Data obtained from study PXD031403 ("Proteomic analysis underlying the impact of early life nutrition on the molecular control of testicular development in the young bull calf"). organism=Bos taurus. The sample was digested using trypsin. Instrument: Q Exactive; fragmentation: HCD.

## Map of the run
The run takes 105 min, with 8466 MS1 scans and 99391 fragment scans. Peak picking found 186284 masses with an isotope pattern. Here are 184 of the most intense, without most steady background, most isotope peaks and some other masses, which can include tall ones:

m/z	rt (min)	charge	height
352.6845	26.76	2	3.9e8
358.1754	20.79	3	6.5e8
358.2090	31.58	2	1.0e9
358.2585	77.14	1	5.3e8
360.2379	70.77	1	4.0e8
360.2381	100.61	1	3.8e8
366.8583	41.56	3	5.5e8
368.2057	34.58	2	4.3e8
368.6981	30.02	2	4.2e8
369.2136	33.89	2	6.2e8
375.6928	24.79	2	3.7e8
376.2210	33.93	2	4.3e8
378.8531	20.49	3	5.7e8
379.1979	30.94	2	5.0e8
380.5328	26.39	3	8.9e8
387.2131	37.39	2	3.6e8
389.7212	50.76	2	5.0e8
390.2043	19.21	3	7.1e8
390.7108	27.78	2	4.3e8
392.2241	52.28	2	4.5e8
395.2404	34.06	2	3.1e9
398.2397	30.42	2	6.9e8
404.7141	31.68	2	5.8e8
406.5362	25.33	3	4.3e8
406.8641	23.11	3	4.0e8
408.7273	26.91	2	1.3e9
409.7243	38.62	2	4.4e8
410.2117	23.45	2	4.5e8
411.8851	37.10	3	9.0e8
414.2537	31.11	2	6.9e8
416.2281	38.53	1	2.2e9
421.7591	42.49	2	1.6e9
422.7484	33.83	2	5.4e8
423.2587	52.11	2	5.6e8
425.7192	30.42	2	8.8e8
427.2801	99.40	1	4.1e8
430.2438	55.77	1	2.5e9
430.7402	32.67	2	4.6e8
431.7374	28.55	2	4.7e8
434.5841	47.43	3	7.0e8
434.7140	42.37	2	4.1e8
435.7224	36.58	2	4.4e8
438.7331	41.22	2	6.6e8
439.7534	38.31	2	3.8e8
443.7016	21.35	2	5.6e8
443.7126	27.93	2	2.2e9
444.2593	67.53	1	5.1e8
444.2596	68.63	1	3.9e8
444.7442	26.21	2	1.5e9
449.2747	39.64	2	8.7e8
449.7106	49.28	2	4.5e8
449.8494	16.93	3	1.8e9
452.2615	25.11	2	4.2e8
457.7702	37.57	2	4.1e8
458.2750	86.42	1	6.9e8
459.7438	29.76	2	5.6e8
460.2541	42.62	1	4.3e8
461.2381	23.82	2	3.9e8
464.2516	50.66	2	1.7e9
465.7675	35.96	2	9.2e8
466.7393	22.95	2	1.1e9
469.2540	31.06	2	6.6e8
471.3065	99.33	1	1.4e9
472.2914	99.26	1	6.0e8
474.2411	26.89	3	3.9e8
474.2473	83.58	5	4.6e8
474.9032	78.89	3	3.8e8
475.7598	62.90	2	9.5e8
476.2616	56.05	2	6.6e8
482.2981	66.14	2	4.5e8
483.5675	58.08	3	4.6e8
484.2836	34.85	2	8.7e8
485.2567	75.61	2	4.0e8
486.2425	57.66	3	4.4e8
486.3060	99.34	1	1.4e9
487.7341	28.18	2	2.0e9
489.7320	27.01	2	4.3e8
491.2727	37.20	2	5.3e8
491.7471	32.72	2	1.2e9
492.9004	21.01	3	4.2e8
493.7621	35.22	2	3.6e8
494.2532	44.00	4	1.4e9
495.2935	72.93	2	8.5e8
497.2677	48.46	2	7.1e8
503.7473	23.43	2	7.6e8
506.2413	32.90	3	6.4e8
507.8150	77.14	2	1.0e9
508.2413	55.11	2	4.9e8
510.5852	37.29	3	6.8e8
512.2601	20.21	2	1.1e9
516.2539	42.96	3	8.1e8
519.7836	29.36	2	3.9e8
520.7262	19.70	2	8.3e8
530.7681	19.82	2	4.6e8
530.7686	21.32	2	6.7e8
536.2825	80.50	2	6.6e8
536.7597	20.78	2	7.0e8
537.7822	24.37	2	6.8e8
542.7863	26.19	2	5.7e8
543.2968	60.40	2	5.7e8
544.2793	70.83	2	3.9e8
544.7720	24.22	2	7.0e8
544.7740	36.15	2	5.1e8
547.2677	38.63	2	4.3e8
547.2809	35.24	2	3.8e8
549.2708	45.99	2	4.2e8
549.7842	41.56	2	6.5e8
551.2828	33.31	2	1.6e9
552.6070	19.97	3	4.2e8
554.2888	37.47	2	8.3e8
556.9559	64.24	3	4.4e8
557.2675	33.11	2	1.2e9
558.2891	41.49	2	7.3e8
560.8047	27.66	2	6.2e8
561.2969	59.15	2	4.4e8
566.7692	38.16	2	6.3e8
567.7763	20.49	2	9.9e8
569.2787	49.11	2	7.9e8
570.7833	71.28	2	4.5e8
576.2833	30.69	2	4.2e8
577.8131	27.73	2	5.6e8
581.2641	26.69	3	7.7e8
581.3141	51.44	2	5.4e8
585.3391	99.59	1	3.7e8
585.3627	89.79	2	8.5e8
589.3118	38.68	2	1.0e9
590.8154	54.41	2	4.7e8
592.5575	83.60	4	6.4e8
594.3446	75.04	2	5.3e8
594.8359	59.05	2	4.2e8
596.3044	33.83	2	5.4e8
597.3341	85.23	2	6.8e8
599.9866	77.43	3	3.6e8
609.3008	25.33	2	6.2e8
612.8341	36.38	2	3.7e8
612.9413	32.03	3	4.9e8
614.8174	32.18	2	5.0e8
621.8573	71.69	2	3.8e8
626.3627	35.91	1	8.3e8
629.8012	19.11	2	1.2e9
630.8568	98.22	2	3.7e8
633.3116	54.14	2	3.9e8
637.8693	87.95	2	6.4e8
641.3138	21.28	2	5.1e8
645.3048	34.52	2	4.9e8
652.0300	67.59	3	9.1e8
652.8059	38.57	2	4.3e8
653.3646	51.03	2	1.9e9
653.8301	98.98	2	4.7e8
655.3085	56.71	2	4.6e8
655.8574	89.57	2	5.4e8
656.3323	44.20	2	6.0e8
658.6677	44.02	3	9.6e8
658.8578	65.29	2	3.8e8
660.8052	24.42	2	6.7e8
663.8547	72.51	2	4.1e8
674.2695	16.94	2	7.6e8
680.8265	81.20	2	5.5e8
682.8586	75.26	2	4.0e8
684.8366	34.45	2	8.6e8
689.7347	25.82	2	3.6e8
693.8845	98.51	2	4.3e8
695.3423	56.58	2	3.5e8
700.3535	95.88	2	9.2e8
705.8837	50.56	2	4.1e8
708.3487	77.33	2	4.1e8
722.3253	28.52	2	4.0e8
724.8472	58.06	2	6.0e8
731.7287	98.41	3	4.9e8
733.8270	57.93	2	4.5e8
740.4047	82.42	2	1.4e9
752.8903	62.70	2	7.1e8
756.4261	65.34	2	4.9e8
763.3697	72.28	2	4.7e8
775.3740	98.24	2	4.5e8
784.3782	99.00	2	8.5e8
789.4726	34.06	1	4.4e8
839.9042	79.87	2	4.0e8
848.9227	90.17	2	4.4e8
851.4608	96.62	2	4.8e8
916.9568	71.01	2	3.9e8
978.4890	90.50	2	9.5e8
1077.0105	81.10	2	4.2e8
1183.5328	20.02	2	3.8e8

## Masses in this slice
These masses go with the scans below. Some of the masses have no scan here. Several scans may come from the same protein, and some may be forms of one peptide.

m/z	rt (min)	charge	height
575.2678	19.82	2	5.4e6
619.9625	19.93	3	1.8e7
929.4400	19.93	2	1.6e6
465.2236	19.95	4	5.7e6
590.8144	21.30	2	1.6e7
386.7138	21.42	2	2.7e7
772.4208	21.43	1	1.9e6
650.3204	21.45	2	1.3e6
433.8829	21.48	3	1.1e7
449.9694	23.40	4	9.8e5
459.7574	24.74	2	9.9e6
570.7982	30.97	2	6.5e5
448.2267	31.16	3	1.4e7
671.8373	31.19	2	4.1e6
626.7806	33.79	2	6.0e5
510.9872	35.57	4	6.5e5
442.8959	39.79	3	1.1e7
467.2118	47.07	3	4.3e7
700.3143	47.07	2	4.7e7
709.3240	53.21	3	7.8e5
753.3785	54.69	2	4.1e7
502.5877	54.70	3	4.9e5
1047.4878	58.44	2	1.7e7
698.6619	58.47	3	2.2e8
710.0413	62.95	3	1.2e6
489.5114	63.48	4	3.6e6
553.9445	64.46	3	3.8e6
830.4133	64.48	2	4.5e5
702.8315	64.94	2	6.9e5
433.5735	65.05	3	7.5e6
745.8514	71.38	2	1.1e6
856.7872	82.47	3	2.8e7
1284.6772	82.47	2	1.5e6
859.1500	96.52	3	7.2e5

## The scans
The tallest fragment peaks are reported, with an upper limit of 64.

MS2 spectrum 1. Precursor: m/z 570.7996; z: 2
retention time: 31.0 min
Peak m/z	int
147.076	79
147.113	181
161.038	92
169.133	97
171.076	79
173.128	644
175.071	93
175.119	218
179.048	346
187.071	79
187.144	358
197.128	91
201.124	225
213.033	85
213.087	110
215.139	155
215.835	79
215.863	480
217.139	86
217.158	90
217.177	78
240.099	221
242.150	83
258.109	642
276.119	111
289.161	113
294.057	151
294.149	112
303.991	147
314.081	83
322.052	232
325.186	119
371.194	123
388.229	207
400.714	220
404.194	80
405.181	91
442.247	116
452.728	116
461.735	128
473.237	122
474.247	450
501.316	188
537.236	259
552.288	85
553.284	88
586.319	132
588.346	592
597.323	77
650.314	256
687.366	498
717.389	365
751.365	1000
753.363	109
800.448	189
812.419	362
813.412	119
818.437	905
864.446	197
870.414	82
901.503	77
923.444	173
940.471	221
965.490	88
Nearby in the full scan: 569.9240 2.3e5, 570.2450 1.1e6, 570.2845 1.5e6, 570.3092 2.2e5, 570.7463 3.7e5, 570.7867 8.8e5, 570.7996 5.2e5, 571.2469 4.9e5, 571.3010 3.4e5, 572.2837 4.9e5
Top candidate: SLQTNTYSVK 90%
Source protein: CD244 molecule (CD244, A0A3Q1MLQ3)
Assigned peaks: 147.113 = y1 +K | 597.323 = y5 | 812.419 = y7 +TN | 940.471 = y8 +Q | 201.124 = b2 +SL | 923.444 = y8-NH3 | 461.735 = y8-H2O++ | 173.128 = a2
Probably mixed in: SSTITLDQM[+15.9949]K, 2+, precursor 570.28. Ions: 175.071 = b2 | 276.119 = b3 | 294.149 = y2 | 537.236 = y4 | 650.314 = y5 | 751.365 = y6 | 864.446 = y7

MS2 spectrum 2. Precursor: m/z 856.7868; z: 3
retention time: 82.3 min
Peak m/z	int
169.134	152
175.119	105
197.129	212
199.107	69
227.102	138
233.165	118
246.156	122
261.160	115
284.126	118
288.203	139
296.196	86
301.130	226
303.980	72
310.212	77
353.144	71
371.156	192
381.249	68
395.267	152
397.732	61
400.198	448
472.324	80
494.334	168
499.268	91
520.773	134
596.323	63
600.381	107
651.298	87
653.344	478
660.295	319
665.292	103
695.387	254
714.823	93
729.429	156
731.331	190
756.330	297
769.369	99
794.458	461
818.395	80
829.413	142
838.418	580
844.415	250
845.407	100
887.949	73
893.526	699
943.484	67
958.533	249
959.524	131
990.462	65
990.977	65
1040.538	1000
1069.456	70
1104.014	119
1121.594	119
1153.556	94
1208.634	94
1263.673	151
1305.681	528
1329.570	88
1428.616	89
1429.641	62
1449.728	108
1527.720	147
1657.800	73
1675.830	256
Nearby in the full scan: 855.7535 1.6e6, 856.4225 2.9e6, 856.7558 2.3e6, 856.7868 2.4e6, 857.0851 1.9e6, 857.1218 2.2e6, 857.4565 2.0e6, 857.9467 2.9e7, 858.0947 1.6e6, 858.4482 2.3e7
Top candidate: YHVPVVVVPEGSPSYTQEQAILR 99%
Source protein: Dolichyl-diphosphooligosaccharide--protein glycosyltransferase subunit 2 (RPN2, Q3SZI6)
Assigned peaks: 175.119 = y1 +R | 288.203 = y2 +L | 472.324 = y4 +AI | 600.381 = y5 +Q | 729.429 = y6 +E | 958.533 = y8 +TQ | 1121.594 = y9 +Y | 1208.634 = y10 +S | 1305.681 = y11 +P | 653.344 = y11++ | 1449.728 = y13 +GS | 1675.830 = y15 +PE | 838.418 = y15++ | 887.949 = y16++ +V | 301.130 = b2 +YH | 400.198 = b3 +V | 596.323 = b5 +PV | 695.387 = b6 +V | 794.458 = b7 +V | 397.732 = b7++ | 893.526 = b8 +V | 1263.673 = b12 | 829.413 = y15-H2O++ | 169.134 = int(VP-CO) | 197.129 = int(VP) | 199.107 = int(PE-CO) | 227.102 = int(PE) | 284.126 = int(PEG) | 296.196 = int(VPV) | 371.156 = int(PEGS) | 395.267 = int(VPVV) | 494.334 = int(PVVVV)

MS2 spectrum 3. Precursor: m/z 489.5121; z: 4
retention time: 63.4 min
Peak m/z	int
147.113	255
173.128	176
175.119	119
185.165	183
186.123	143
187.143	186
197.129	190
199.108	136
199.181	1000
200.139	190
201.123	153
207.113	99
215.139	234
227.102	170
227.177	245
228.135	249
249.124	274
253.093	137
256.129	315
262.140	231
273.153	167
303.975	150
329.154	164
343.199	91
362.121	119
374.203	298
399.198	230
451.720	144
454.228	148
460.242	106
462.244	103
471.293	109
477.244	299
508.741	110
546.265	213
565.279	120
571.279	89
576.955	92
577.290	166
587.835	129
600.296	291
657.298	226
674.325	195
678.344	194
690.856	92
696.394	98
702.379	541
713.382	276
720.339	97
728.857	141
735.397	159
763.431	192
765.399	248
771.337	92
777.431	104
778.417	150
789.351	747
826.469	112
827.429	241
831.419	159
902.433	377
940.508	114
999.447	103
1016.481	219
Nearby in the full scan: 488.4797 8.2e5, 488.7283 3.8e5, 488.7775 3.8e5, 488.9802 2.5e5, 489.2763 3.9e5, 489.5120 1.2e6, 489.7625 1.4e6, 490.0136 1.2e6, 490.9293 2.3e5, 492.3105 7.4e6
Top candidate: LLSK[+57.0215]TPELNLDQFHDK 70%; something unlisted 30%
Source protein: Calnexin (CANX, A7Z066), if the peptide is right
Assigned peaks: 147.113 = y1 +K | 262.140 = y2 +D | 399.198 = y3 +H | 546.265 = y4 +F | 674.325 = y5 +Q | 789.351 = y6 +D | 902.433 = y7 +L | 451.720 = y7++ | 1016.481 = y8 +N | 508.741 = y8++ | 565.279 = y9++ +L | 678.344 = y11++ +PE | 728.857 = y12++ +T | 576.955 = y14+++ +SK[+57.0215] | 227.177 = b2 +LL | 826.469 = b7 | 657.298 = y5-NH3 | 329.154 = y5-NH3++ | 771.337 = y6-H2O | 999.447 = y8-NH3 | 720.339 = y12-NH3++ | 199.181 = a2 | 173.128 = int(LS-CO) | 199.108 = int(TP) | 200.139 = int(LN-CO) | 201.123 = int(LS) | 227.102 = int(PE) | 228.135 = int(LN) | 253.093 = int(HD) | 273.153 = int(SK[+57.0215]) | 374.203 = int(SK[+57.0215]T) | 454.228 = int(PELN) | 577.290 = y14+++ M+1

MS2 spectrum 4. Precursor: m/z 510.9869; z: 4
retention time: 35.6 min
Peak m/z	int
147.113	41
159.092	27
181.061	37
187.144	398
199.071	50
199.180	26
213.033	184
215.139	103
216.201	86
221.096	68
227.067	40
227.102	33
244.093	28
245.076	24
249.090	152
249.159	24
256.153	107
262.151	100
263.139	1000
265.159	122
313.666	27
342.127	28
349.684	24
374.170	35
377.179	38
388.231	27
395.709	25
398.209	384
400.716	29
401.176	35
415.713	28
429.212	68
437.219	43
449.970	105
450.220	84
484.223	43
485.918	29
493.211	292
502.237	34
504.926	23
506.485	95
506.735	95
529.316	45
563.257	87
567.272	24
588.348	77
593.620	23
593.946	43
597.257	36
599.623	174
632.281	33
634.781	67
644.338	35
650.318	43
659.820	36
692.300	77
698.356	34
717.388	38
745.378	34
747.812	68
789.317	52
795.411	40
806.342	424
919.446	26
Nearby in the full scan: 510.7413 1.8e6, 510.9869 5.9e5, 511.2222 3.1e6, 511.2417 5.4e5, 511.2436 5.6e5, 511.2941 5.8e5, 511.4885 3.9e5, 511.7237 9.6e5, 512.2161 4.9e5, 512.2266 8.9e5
Top candidate: EDPEDRKPEDWDERPK 99%
Source protein: Calnexin (CANX, A7Z066)
Assigned peaks: 147.113 = y1 +K | 529.316 = y4 +ERP | 265.159 = y4++ | 644.338 = y5 +D | 415.713 = y6++ +W | 650.318 = y10++ | 485.918 = y11+++ +R | 567.272 = y13+++ +ED | 599.623 = y14+++ +P | 449.970 = y14++++ | 245.076 = b2 +ED | 342.127 = b3 +P | 484.223 = b8++ | 632.281 = b15+++ | 256.153 = y4-H2O++ | 313.666 = y5-H2O++ | 227.067 = b2-H2O | 597.257 = b10-H2O++ | 747.812 = b12-H2O++ | 506.485 = parent-H2O++++ | 506.735 = parent-NH3++++ | 401.176 = int(EDR) | 159.092 = W immonium | 450.220 = y14++++ M+1

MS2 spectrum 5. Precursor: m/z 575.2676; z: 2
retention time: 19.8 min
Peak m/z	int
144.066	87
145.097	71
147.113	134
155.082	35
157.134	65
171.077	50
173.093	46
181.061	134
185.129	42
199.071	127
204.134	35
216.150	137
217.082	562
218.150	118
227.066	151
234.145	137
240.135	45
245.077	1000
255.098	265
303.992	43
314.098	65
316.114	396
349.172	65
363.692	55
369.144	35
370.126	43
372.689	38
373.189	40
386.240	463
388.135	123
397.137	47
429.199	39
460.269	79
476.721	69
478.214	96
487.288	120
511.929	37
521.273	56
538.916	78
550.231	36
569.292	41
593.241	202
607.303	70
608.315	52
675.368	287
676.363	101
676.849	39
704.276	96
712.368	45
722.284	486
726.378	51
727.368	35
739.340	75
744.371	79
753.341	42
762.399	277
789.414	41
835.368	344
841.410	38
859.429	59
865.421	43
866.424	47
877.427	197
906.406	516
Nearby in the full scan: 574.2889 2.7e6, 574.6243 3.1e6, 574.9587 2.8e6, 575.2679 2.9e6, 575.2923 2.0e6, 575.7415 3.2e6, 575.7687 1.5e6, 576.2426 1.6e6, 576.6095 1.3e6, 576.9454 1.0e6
Top candidate: KDDTDDEIAK 35%; something unlisted 65%
Source protein: Calnexin (CANX, A7Z066), if the peptide is right
Assigned peaks: 147.113 = y1 +K | 218.150 = y2 +A | 460.269 = y4 +EI | 906.406 = y8
Probably mixed in: DEALEDEDSK, 2+, precursor 575.74. Ions: 234.145 = y2 | 245.077 = b2 | 316.114 = b3 | 349.172 = y3 | 429.199 = b4 | 478.214 = y4 | 593.241 = y5 | 722.284 = y6 | 835.368 = y7

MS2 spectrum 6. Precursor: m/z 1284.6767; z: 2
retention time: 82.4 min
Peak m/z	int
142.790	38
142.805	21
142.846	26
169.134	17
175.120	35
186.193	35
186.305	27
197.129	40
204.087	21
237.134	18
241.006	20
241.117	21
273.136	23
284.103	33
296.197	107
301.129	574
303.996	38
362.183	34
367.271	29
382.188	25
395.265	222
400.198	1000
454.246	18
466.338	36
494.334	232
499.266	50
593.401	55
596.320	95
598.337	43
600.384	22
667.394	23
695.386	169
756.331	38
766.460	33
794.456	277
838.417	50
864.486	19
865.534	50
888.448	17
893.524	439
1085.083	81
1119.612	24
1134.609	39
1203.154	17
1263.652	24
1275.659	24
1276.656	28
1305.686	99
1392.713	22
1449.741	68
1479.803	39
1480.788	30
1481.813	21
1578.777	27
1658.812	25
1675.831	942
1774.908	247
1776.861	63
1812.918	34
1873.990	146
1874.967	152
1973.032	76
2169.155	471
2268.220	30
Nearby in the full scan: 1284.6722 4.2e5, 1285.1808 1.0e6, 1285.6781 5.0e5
Same neutral mass as scan 2, in a different charge state and at about the same time. Recurring here: scan 2's b7, b8, y1, y5, y11, y13, y15 and y15++.
Top candidate: YHVPVVVVPEGSPSYTQEQAILR 99%
Source protein: Dolichyl-diphosphooligosaccharide--protein glycosyltransferase subunit 2 (RPN2, Q3SZI6)
Assigned peaks: 175.120 = y1 +R | 600.384 = y5 | 1305.686 = y11 | 1392.713 = y12 +S | 1449.741 = y13 +G | 1578.777 = y14 +E | 1675.831 = y15 +P | 838.417 = y15++ | 1774.908 = y16 +V | 1973.032 = y18 +VV | 2169.155 = y20 +PV | 1085.083 = y20++ | 2268.220 = y21 +V | 1134.609 = y21++ | 1203.154 = y22++ +H | 301.129 = b2 +YH | 400.198 = b3 +V | 596.320 = b5 +PV | 695.386 = b6 +V | 794.456 = b7 +V | 893.524 = b8 +V | 1119.612 = b10 +PE | 1658.812 = y15-NH3 | 382.188 = b3-H2O | 273.136 = a2 | 667.394 = a6 | 766.460 = a7 | 865.534 = a8 | 1275.659 = parent-H2O++ | 169.134 = int(VP-CO) | 197.129 = int(VP) | 237.134 = int(HV) | 296.197 = int(VPV) | 395.265 = int(VPVV) | 494.334 = int(PVVVV)

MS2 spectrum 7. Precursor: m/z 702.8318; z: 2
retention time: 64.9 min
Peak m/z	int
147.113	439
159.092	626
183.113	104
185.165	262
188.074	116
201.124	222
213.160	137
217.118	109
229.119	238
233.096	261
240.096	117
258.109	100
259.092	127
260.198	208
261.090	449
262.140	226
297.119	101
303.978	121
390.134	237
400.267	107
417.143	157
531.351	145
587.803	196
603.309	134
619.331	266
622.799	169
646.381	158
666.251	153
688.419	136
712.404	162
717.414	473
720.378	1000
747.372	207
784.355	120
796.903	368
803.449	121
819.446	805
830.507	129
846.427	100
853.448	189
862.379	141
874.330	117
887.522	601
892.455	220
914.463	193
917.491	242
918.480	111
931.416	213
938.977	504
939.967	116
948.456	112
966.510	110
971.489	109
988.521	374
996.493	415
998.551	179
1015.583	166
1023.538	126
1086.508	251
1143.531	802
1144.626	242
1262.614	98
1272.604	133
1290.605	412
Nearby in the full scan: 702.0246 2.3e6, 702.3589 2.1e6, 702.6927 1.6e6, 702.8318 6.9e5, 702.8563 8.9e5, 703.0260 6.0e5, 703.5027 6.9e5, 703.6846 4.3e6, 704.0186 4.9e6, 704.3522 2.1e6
Top candidate: DDWANDGWGLKK 98%
Source protein: Calnexin (CANX, A7Z066)
Assigned peaks: 147.113 = y1 +K | 688.419 = y6 | 803.449 = y7 +D | 917.491 = y8 +N | 988.521 = y9 +A | 587.803 = y10++ +W | 417.143 = b3 +DDW | 971.489 = y9-NH3 | 1272.604 = y11-NH3 | 159.092 = W immonium

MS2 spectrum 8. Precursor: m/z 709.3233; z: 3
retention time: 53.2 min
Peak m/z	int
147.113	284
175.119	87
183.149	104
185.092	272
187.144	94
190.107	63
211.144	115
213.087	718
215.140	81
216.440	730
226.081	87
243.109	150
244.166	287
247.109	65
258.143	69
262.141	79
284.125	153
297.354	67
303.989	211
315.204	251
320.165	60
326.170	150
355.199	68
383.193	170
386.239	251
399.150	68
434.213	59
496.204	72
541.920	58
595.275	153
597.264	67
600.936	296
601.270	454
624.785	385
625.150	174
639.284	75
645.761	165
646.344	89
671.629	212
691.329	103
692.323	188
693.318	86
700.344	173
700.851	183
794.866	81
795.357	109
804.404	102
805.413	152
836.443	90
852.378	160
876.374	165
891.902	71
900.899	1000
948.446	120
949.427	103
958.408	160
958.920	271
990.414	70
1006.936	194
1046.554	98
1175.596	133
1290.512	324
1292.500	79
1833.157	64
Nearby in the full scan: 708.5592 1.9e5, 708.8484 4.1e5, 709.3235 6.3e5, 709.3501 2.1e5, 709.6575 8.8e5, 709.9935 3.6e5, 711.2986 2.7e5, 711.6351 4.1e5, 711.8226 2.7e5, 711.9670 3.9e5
Top candidate: IPDPDAVKPDDW[+31.9898]DEDAPAK 70%; something unlisted 30%
Source protein: Calnexin (CANX, A7Z066), if the peptide is right
Assigned peaks: 147.113 = y1 +K | 315.204 = y3 +PA | 386.239 = y4 +A | 1290.512 = y11 | 645.761 = y11++ | 794.866 = y14++ +AVK | 852.378 = y15++ +D | 900.899 = y16++ +P | 600.936 = y16+++ | 958.408 = y17++ +D | 1006.936 = y18++ +P | 671.629 = y18+++ | 211.144 = b2 +IP | 326.170 = b3 +D | 836.443 = b8 | 691.329 = b12++ | 990.414 = b18++ | 891.902 = y16-H2O++ | 183.149 = a2 | 284.125 = int(PDA) | 383.193 = int(PDAV) | 399.150 = int(DPDA) | 496.204 = int(PDPDA) | 595.275 = int(PDPDAV) | 601.270 = y16+++ M+1

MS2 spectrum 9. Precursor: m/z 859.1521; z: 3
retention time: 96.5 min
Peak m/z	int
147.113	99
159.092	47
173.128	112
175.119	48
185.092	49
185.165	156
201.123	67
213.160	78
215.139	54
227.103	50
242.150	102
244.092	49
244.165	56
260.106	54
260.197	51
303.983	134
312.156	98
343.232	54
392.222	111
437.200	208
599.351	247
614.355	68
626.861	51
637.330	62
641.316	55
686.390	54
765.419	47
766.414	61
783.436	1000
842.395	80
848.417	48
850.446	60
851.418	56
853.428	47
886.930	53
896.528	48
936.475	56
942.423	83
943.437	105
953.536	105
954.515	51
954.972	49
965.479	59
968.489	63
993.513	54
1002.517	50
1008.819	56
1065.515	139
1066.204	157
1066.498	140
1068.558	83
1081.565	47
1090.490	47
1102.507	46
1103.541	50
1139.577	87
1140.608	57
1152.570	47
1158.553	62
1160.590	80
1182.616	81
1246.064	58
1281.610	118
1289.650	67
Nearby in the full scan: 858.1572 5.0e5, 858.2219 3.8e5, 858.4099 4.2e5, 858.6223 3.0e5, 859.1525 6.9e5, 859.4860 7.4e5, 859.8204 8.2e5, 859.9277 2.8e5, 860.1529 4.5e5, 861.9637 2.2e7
Top candidate: VLGDTLLTKPVDIAADGLPSPNQLK 90%
Source protein: 1-phosphatidylinositol 4,5-bisphosphate phosphodiesterase gamma-1 (PLCG1, P08487)
Assigned peaks: 147.113 = y1 +K | 260.197 = y2 +L | 686.390 = y6 | 783.436 = y7 +P | 392.222 = y7++ | 896.528 = y8 +L | 953.536 = y9 +G | 1068.558 = y10 +D | 213.160 = b2 +VL | 626.861 = b12++ | 765.419 = y7-H2O | 766.414 = y7-NH3 | 185.165 = a2 | 244.092 = int(ADG) | 312.156 = int(PVD) | 343.232 = int(LTK) | 637.330 = int(PSPNQL)

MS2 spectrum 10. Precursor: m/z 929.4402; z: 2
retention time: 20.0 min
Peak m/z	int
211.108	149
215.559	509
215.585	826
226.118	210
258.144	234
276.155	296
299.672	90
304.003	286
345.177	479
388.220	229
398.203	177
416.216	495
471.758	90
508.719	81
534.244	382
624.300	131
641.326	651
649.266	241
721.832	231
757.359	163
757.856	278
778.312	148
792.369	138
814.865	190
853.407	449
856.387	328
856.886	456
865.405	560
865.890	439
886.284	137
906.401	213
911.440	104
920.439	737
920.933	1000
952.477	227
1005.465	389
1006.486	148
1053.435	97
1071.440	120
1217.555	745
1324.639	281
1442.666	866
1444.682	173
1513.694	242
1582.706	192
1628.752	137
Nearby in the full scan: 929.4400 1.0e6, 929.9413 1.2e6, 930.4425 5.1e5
Top candidate: KTDAPQPDVKEDEEEK 99%
Source protein: Calnexin (CANX, A7Z066)
Assigned peaks: 276.155 = y2 +EK | 534.244 = y4 +EE | 649.266 = y5 +D | 778.312 = y6 +E | 906.401 = y7 +K | 1005.465 = y8 +V | 1217.555 = y10 +PD | 1442.666 = y12 +PQ | 721.832 = y12++ | 1513.694 = y13 +A | 757.359 = y13++ | 1628.752 = y14 +D | 814.865 = y14++ | 865.405 = y15++ +T | 345.177 = b3 +KTD | 416.216 = b4 +A | 641.326 = b6 +PQ | 853.407 = b8 +PD | 952.477 = b9 +V | 1324.639 = b12 +KED | 1582.706 = b14 +EE | 856.387 = b15++ +E | 258.144 = y2-H2O | 856.886 = y15-NH3++ | 398.203 = b4-H2O | 624.300 = b6-NH3 | 388.220 = a4 | 920.439 = parent-H2O++ | 920.933 = parent-NH3++ | 226.118 = int(PQ) | 757.856 = y13++ M+1

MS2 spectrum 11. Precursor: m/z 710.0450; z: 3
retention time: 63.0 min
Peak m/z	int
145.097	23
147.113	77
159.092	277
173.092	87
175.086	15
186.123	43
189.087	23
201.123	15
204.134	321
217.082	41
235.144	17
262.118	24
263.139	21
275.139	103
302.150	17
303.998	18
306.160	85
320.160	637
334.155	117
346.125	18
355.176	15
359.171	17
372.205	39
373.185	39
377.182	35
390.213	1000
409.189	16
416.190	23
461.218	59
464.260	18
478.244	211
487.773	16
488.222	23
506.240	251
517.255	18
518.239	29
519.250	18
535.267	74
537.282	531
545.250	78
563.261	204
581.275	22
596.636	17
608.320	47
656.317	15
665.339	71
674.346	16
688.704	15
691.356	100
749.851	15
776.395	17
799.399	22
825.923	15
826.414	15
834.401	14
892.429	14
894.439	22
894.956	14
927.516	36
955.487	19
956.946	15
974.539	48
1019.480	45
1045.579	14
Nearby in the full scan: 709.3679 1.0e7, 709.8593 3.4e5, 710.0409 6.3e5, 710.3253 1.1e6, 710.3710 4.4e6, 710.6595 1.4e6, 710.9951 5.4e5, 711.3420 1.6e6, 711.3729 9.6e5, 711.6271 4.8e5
Top candidate: unassigned

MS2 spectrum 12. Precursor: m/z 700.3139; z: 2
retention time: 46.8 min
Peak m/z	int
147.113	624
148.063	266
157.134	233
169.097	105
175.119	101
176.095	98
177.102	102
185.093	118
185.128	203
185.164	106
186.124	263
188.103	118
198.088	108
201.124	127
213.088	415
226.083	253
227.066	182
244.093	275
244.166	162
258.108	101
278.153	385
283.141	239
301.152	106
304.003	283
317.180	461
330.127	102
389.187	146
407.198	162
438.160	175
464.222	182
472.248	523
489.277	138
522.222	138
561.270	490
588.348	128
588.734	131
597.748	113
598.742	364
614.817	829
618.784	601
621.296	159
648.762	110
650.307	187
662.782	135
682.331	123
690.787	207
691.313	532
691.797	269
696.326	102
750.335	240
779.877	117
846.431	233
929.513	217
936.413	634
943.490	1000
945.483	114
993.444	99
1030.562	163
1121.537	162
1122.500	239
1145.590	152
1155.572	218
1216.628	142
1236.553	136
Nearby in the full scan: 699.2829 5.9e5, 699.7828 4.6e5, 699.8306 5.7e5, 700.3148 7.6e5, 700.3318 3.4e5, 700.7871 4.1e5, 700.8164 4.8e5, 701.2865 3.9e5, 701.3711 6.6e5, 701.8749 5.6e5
Top candidate: YDGKWEVDEMK 99%
Source protein: Calnexin (CANX, A7Z066)
Assigned peaks: 147.113 = y1 +K | 278.153 = y2 +M | 407.198 = y3 +E | 522.222 = y4 +D | 621.296 = y5 +V | 750.335 = y6 +E | 936.413 = y7 +W | 1121.537 = y9 +GK | 561.270 = y9++ | 1236.553 = y10 +D | 618.784 = y10++ | 464.222 = b4 | 993.444 = b8 | 389.187 = y3-H2O | 691.313 = parent-H2O++ | 691.797 = parent-NH3++ | 301.152 = int(DGK)
Probably mixed in: AIADTGANVVVTGGR, 2+, precursor 700.88. Ions: 175.119 = y1 | 185.128 = b2 | 489.277 = y5 | 588.348 = y6 | 929.513 = y10 | 1030.562 = y11 | 1145.590 = y12 | 1216.628 = y13

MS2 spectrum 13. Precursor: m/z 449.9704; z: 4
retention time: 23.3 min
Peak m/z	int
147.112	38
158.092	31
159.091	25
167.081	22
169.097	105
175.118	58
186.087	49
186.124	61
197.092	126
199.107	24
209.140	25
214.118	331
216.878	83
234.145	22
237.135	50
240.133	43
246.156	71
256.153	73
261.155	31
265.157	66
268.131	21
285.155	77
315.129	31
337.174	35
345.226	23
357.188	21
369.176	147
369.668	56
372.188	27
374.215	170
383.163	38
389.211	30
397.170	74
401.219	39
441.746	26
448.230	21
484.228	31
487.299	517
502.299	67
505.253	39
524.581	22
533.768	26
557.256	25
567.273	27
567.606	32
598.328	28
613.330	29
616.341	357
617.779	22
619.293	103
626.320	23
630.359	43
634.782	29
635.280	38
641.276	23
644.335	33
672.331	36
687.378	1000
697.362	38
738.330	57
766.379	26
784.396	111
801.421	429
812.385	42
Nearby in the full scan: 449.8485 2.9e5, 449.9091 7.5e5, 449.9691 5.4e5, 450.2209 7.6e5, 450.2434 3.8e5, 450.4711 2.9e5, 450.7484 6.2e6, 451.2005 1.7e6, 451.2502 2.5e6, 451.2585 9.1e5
Top candidate: PEDRKPEDWDERPK 35%; VPGDSGGRSPGAAGEGAGAAR 20%; something unlisted 45%
More than one sequence is compatible with the scan.
Source protein: Calnexin (CANX, A7Z066), if the peptide is right
Assigned peaks under the best match: 147.112 = y1 +K | 265.157 = y4++ +ERP | 644.335 = y5 +D | 567.273 = y13+++ | 626.320 = b5 | 484.228 = b8++ +PED | 634.782 = b10++ +WD | 256.153 = y4-H2O++ | 199.107 = a2 | 598.328 = a5 | 159.091 = W immonium | 567.606 = y13+++ M+1 | 635.280 = b10++ M+1

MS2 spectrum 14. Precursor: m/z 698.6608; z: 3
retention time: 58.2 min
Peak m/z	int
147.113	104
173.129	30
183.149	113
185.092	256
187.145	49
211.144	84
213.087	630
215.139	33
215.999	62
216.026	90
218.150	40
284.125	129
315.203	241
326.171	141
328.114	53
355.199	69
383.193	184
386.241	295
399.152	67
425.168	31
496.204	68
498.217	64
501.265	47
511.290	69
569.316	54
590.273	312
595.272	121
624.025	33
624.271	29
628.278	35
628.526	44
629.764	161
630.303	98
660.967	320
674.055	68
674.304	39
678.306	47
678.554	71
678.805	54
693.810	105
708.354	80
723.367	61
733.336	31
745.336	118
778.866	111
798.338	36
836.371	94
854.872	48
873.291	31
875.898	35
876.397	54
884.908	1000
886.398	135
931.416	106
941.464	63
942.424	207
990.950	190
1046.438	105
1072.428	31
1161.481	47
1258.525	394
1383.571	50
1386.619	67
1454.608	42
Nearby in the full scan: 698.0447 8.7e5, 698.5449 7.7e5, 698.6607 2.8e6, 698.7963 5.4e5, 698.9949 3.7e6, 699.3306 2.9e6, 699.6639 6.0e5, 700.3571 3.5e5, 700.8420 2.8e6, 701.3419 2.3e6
Top candidate: IPDPDAVKPDDWDEDAPAK 99%
Source protein: Calnexin (CANX, A7Z066)
Assigned peaks: 147.113 = y1 +K | 218.150 = y2 +A | 315.203 = y3 +P | 386.241 = y4 +A | 501.265 = y5 +D | 630.303 = y6 +E | 745.336 = y7 +D | 931.416 = y8 +W | 1046.438 = y9 +D | 1161.481 = y10 +D | 1258.525 = y11 +P | 629.764 = y11++ | 1386.619 = y12 +K | 693.810 = y12++ | 778.866 = y14++ +AV | 836.371 = y15++ +D | 884.908 = y16++ +P | 590.273 = y16+++ | 942.424 = y17++ +D | 990.950 = y18++ +P | 660.967 = y18+++ | 211.144 = b2 +IP | 326.171 = b3 +D | 708.354 = b7 | 854.872 = b15++ | 875.898 = y16-H2O++ | 876.397 = y16-NH3++ | 183.149 = a2 | 185.092 = int(PD-CO) | 213.087 = int(PD) | 284.125 = int(PDA) | 328.114 = int(DPD) | 383.193 = int(PDAV) | 399.152 = int(DPDA) | 425.168 = int(PDPD) | 496.204 = int(PDPDA) | 511.290 = int(PDAVK) | 595.272 = int(PDPDAV)

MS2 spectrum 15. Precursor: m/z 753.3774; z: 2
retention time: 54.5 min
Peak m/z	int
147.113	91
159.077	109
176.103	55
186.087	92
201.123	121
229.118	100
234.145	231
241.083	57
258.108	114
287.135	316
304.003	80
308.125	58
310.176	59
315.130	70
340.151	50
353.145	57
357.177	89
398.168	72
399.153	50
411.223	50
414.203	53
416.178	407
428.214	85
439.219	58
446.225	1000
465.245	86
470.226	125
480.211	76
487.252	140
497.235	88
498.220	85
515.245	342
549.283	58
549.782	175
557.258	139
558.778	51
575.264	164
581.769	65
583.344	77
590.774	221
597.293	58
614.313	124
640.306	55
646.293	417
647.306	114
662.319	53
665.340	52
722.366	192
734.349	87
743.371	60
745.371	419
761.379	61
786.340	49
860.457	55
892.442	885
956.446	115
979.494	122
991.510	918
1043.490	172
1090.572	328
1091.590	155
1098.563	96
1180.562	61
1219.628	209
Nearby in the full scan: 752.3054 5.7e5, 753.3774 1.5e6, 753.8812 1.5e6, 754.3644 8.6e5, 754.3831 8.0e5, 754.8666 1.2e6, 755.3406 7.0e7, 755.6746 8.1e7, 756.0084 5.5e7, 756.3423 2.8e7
Top candidate: TGQEVVFVAEPDSK 99%
Source protein: Dolichyl-diphosphooligosaccharide--protein glycosyltransferase subunit 2 (RPN2, Q3SZI6)
Assigned peaks: 147.113 = y1 +K | 234.145 = y2 +S | 446.225 = y4 +PD | 575.264 = y5 +E | 646.293 = y6 +A | 745.371 = y7 +V | 892.442 = y8 +F | 991.510 = y9 +V | 1090.572 = y10 +V | 1219.628 = y11 +E | 159.077 = b2 +TG | 287.135 = b3 +Q | 416.178 = b4 +E | 515.245 = b5 +V | 614.313 = b6 +V | 761.379 = b7 +F | 860.457 = b8 +V | 428.214 = y4-H2O | 557.258 = y5-H2O | 487.252 = y9-H2O++ | 665.340 = y12-H2O++ | 398.168 = b4-H2O | 399.153 = b4-NH3 | 497.235 = b5-H2O | 498.220 = b5-NH3 | 597.293 = b6-NH3 | 743.371 = b7-H2O | 1043.490 = b10-NH3 | 186.087 = int(GQ) | 201.123 = int(EV-CO) | 229.118 = int(EV) | 258.108 = int(QE) | 315.130 = int(GQE) | 357.177 = int(QEV)

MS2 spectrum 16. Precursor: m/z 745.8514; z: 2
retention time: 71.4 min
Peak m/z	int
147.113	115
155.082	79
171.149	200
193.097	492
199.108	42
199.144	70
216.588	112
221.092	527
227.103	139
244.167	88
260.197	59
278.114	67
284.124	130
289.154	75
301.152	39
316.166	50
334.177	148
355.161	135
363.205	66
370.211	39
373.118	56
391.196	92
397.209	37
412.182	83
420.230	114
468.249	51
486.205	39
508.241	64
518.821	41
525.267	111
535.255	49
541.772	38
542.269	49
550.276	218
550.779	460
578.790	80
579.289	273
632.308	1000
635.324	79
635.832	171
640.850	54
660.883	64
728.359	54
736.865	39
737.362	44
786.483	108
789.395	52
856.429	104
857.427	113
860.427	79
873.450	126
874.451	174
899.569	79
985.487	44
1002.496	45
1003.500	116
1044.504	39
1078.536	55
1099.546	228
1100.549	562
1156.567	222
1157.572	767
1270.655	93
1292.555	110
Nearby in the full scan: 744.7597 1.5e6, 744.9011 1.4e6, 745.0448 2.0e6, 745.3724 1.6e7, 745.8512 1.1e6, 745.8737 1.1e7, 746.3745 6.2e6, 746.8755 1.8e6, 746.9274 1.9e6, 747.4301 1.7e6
Top candidate: VVDDW[+15.9949]ANDGWGLK 40%; something unlisted 60%
Source protein: Calnexin (CANX, A7Z066), if the peptide is right
Assigned peaks: 147.113 = y1 +K | 260.197 = y2 +L | 789.395 = y7 | 860.427 = y8 +A | 1292.555 = y11 +DDW[+15.9949] | 199.144 = b2 +VV | 171.149 = a2

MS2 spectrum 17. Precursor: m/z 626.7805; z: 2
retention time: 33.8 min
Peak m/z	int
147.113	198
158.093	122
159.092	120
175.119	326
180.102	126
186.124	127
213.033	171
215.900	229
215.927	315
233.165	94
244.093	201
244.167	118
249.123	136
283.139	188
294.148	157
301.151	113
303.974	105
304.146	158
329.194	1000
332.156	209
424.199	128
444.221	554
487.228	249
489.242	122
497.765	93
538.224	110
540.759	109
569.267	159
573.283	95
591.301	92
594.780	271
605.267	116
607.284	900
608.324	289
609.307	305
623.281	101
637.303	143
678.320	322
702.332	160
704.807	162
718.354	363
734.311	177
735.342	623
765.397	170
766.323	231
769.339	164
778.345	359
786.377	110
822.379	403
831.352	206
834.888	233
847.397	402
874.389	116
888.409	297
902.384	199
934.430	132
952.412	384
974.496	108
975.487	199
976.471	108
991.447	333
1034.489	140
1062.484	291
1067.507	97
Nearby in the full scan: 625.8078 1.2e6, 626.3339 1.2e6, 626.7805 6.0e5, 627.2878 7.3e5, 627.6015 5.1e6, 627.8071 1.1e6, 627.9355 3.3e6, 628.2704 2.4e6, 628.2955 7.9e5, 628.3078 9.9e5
Top candidate: DGKWEVDEM[+15.9949]K 99%
Source protein: Calnexin (CANX, A7Z066)
Assigned peaks: 147.113 = y1 +K | 294.148 = y2 +M[+15.9949] | 538.224 = y4 +DE | 766.323 = y6 +EV | 952.412 = y7 +W | 540.759 = y8++ +K | 569.267 = y9++ +G | 301.151 = b3 +DGK | 487.228 = b4 +W | 702.332 = y6-CH4SO | 888.409 = y7-CH4SO | 1062.484 = y8-H2O | 283.139 = b3-H2O | 594.780 = parent-CH4SO++ | 159.092 = W immonium

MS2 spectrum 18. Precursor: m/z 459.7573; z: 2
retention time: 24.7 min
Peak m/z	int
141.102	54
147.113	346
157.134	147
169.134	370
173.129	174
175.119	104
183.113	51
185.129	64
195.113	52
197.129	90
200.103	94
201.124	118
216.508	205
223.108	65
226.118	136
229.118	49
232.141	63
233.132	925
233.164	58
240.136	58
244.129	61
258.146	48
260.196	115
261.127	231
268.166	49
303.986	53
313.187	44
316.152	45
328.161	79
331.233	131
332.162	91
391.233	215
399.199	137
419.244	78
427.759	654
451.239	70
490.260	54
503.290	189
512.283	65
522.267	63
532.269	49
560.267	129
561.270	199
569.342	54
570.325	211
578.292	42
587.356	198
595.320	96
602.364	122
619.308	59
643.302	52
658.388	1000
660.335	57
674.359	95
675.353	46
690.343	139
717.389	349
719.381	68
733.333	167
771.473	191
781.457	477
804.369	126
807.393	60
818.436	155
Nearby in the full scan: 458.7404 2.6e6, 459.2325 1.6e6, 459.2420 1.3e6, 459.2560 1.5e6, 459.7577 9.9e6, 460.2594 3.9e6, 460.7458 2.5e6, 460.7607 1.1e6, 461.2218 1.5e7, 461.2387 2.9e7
Top candidate: M[+15.9949]LAQQAIK 99%
Source protein: Dolichyl-diphosphooligosaccharide--protein glycosyltransferase subunit 2 (RPN2, Q3SZI6)
Assigned peaks: 147.113 = y1 +K | 260.196 = y2 +I | 331.233 = y3 +A | 587.356 = y5 +QQ | 658.388 = y6 +A | 771.473 = y7 +L | 261.127 = b2 +M[+15.9949]L | 332.162 = b3 +A | 570.325 = y5-NH3 | 197.129 = b2-CH4SO | 268.166 = b3-CH4SO | 595.320 = b6-CH4SO | 233.132 = a2 | 427.759 = parent-CH4SO++ | 451.239 = parent-NH3++ | 313.187 = int(LAQ) | 328.161 = int(AQQ) | 399.199 = int(AQQA)

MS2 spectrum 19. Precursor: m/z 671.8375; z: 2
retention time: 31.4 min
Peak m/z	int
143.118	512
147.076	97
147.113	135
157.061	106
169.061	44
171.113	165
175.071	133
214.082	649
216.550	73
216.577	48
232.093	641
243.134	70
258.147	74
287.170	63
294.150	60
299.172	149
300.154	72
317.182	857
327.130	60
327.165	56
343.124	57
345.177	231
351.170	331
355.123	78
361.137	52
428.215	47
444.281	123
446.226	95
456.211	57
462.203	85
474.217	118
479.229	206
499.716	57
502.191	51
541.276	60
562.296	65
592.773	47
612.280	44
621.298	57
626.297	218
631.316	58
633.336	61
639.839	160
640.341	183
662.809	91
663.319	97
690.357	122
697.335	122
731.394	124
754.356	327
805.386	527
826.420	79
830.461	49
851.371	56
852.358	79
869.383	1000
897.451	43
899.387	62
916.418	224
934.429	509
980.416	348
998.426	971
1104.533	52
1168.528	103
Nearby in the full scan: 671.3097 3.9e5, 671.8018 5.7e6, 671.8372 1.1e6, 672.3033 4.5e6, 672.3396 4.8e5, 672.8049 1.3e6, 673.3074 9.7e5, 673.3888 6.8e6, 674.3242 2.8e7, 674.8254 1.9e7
Top candidate: LM[+15.9949]DHVGTEPSIK 90%
Source protein: Dolichyl-diphosphooligosaccharide--protein glycosyltransferase subunit 2 (RPN2, Q3SZI6)
Assigned peaks: 147.113 = y1 +K | 444.281 = y4 +PSI | 731.394 = y7 +GTE | 830.461 = y8 +V | 612.280 = b5 | 899.387 = b8 +GTE | 639.839 = parent-CH4SO++ | 663.319 = parent-NH3++ | 640.341 = parent-CH4SO++ M+1
Probably mixed in: SSGIENGAFQGM[+15.9949]K, 2+, precursor 671.31. Ions: 175.071 = b2 | 232.093 = b3 | 294.150 = y2 | 345.177 = b4 | 351.170 = y3 | 474.217 = b5 | 479.229 = y4 | 626.297 = y5 | 697.335 = y6 | 754.356 = y7

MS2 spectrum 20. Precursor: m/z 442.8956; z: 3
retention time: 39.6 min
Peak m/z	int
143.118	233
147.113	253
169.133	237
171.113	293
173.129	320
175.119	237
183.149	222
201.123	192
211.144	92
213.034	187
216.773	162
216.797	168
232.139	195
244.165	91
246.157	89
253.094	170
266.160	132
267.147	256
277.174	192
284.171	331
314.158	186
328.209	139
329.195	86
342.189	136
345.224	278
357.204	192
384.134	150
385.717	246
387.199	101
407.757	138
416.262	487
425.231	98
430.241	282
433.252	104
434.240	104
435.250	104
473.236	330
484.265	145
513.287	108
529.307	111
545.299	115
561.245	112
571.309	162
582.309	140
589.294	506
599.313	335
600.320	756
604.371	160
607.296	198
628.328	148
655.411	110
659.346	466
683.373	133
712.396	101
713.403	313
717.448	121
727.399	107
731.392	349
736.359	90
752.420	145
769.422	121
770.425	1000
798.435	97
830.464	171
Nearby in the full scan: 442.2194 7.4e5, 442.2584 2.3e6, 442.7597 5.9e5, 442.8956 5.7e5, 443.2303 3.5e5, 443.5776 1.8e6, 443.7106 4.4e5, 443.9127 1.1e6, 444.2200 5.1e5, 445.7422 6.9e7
Against scan 19, the neutral mass is about 16.00 Da lighter. Recurring here: that scan's y1, y7 and y8.
Top candidate: LMDHVGTEPSIK 90%
Source protein: Dolichyl-diphosphooligosaccharide--protein glycosyltransferase subunit 2 (RPN2, Q3SZI6)
Assigned peaks: 147.113 = y1 +K | 731.392 = y7 | 830.464 = y8 +V | 484.265 = y9++ +H | 607.296 = y11++ +MD

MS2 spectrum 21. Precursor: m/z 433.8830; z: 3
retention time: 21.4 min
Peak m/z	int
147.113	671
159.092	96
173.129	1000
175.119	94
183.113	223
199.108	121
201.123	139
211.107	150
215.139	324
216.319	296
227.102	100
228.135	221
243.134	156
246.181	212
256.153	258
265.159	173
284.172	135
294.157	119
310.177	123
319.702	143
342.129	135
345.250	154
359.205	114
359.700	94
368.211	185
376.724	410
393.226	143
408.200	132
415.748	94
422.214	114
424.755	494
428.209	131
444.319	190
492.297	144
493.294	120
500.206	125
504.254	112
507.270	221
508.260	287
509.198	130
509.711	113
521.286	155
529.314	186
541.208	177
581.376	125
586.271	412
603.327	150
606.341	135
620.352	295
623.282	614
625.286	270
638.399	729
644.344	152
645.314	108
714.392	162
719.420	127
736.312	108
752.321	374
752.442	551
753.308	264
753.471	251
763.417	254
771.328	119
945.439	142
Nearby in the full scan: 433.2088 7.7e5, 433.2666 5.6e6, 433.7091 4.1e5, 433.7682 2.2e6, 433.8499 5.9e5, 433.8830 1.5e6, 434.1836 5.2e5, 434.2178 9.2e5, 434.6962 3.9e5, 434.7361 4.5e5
Against scan 4, this peptide measures about 741.29 Da lighter. Shared peaks include scan 4's y1, y4, y4++ and y5.
Top candidate: KPEDWDERPK 99%
Source protein: Calnexin (CANX, A7Z066)
Assigned peaks: 147.113 = y1 +K | 529.314 = y4 +ERP | 265.159 = y4++ | 644.344 = y5 +D | 945.439 = y7 +DW | 586.271 = y9++ +PE | 771.328 = b6 | 256.153 = y4-H2O++ | 227.102 = b4-NH3++ | 753.308 = b6-H2O | 428.209 = parent-NH3+++ | 159.092 = W immonium
Probably mixed in: LNGHVVVK, 2+, precursor 433.27. Ions: 228.135 = b2 | 246.181 = y2 | 345.250 = y3 | 422.214 = b4 | 444.319 = y4 | 521.286 = b5 | 581.376 = y5 | 620.352 = b6 | 638.399 = y6 | 719.420 = b7 | 752.442 = y7

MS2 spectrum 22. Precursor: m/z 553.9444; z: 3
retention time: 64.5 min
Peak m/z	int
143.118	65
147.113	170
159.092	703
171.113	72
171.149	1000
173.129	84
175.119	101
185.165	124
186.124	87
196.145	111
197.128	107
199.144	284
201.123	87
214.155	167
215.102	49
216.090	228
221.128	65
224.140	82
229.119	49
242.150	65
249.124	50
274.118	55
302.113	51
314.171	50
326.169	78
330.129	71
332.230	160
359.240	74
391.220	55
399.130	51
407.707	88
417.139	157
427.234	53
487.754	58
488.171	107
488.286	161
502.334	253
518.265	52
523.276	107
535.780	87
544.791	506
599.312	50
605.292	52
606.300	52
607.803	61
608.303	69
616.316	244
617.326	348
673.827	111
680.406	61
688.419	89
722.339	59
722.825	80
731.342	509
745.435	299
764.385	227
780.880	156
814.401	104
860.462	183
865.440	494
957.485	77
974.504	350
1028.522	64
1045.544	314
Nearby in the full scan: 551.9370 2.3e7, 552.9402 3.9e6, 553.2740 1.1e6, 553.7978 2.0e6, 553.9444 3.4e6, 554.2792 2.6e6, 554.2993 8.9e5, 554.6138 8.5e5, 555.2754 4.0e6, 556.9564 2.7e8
Top candidate: VVDDWANDGWGLK[+57.0215]K 85%; something unlisted 15%
Source protein: Calnexin (CANX, A7Z066)
Assigned peaks: 147.113 = y1 +K | 332.230 = y2 +K[+57.0215] | 502.334 = y4 +GL | 688.419 = y5 +W | 745.435 = y6 +G | 860.462 = y7 +D | 974.504 = y8 +N | 487.754 = y8++ | 1045.544 = y9 +A | 523.276 = y9++ | 616.316 = y10++ +W | 673.827 = y11++ +D | 731.342 = y12++ +D | 780.880 = y13++ +V | 199.144 = b2 +VV | 314.171 = b3 +D | 957.485 = y8-NH3 | 1028.522 = y9-NH3 | 607.803 = y10-NH3++ | 722.339 = y12-H2O++ | 722.825 = y12-NH3++ | 171.149 = a2 | 143.118 = int(GL-CO) | 171.113 = int(GL) | 215.102 = int(VD) | 274.118 = int(DW-CO) | 302.113 = int(DW) | 330.129 = int(VDD) | 417.139 = int(DDW) | 159.092 = W immonium | 608.303 = y10-NH3++ M+1

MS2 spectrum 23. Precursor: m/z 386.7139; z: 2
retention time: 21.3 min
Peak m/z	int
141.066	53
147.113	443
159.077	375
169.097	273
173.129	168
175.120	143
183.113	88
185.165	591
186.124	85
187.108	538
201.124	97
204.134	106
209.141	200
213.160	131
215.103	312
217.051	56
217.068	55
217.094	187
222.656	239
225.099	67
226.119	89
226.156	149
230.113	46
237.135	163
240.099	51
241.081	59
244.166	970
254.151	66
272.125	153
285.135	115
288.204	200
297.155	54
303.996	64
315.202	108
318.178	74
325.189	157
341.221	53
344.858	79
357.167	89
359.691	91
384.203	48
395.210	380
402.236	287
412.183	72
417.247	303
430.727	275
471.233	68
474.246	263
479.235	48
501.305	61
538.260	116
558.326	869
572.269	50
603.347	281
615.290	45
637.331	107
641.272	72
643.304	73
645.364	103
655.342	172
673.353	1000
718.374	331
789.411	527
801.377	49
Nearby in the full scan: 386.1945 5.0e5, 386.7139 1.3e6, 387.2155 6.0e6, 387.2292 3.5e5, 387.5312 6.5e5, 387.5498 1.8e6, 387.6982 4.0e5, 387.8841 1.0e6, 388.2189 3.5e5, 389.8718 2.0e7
Top candidate: VDGVSAPK 99%
Source protein: Eukaryotic translation initiation factor 4B (EIF4B, F1MYS7)
Assigned peaks: 147.113 = y1 +K | 244.166 = y2 +P | 315.202 = y3 +A | 402.236 = y4 +S | 501.305 = y5 +V | 558.326 = y6 +G | 673.353 = y7 +D | 215.103 = b2 +VD | 272.125 = b3 +G | 226.156 = y2-H2O | 655.342 = y7-H2O | 187.108 = a2

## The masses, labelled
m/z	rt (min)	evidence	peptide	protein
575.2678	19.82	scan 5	KDDTDDEIAK (only a guess)	CANX, if the peptide is right
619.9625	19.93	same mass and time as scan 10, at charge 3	KTDAPQPDVKEDEEEK	CANX
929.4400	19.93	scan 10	KTDAPQPDVKEDEEEK	CANX
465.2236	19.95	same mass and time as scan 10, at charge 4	KTDAPQPDVKEDEEEK	CANX
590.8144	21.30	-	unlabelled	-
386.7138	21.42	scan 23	VDGVSAPK	EIF4B
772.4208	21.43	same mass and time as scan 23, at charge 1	VDGVSAPK	EIF4B
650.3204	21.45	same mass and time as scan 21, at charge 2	KPEDWDERPK	CANX
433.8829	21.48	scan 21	KPEDWDERPK	CANX
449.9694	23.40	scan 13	PEDRKPEDWDERPK (only a guess)	CANX, if the peptide is right
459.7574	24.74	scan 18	M[+15.9949]LAQQAIK	RPN2
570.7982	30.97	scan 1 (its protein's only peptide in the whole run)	SLQTNTYSVK	CD244 (rests on one peptide)
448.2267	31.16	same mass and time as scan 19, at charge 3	LM[+15.9949]DHVGTEPSIK	RPN2
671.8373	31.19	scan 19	LM[+15.9949]DHVGTEPSIK	RPN2
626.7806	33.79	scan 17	DGKWEVDEM[+15.9949]K	CANX
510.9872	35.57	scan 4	EDPEDRKPEDWDERPK	CANX
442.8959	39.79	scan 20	LMDHVGTEPSIK	RPN2
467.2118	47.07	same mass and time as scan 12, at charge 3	YDGKWEVDEMK	CANX
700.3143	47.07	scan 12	YDGKWEVDEMK	CANX
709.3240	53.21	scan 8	IPDPDAVKPDDW[+31.9898]DEDAPAK (uncertain)	CANX, if the peptide is right
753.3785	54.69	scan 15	TGQEVVFVAEPDSK	RPN2
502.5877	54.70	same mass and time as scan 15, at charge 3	TGQEVVFVAEPDSK	RPN2
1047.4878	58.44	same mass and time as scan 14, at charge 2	IPDPDAVKPDDWDEDAPAK	CANX
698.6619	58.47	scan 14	IPDPDAVKPDDWDEDAPAK	CANX
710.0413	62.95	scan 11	unlabelled	-
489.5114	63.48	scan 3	LLSK[+57.0215]TPELNLDQFHDK (uncertain)	CANX, if the peptide is right
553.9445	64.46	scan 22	VVDDWANDGWGLK[+57.0215]K	CANX
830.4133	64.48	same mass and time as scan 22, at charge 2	VVDDWANDGWGLK[+57.0215]K	CANX
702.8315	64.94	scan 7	DDWANDGWGLKK	CANX
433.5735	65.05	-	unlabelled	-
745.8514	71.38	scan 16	VVDDW[+15.9949]ANDGWGLK (only a guess)	CANX, if the peptide is right
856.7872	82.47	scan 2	YHVPVVVVPEGSPSYTQEQAILR	RPN2
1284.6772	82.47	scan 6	YHVPVVVVPEGSPSYTQEQAILR	RPN2
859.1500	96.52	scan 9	VLGDTLLTKPVDIAADGLPSPNQLK	PLCG1

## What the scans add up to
- Scans 2, 6, 15, 18, 19 and 20: 4 peptides of Dolichyl-diphosphooligosaccharide--protein glycosyltransferase subunit 2 (RPN2, Q3SZI6). These scans cover residues 218-229, 267-289, 443-456 and 620-627 of its 631 residues.
- Scans 4, 7, 10, 12, 14, 17, 21 and 22: 8 peptides of Calnexin (CANX, A7Z066). These scans cover residues 101-111, 278-312, 447-460 and 517-532 of its 593 residues. Scans 3, 5, 8, 13 and 16 may belong here too.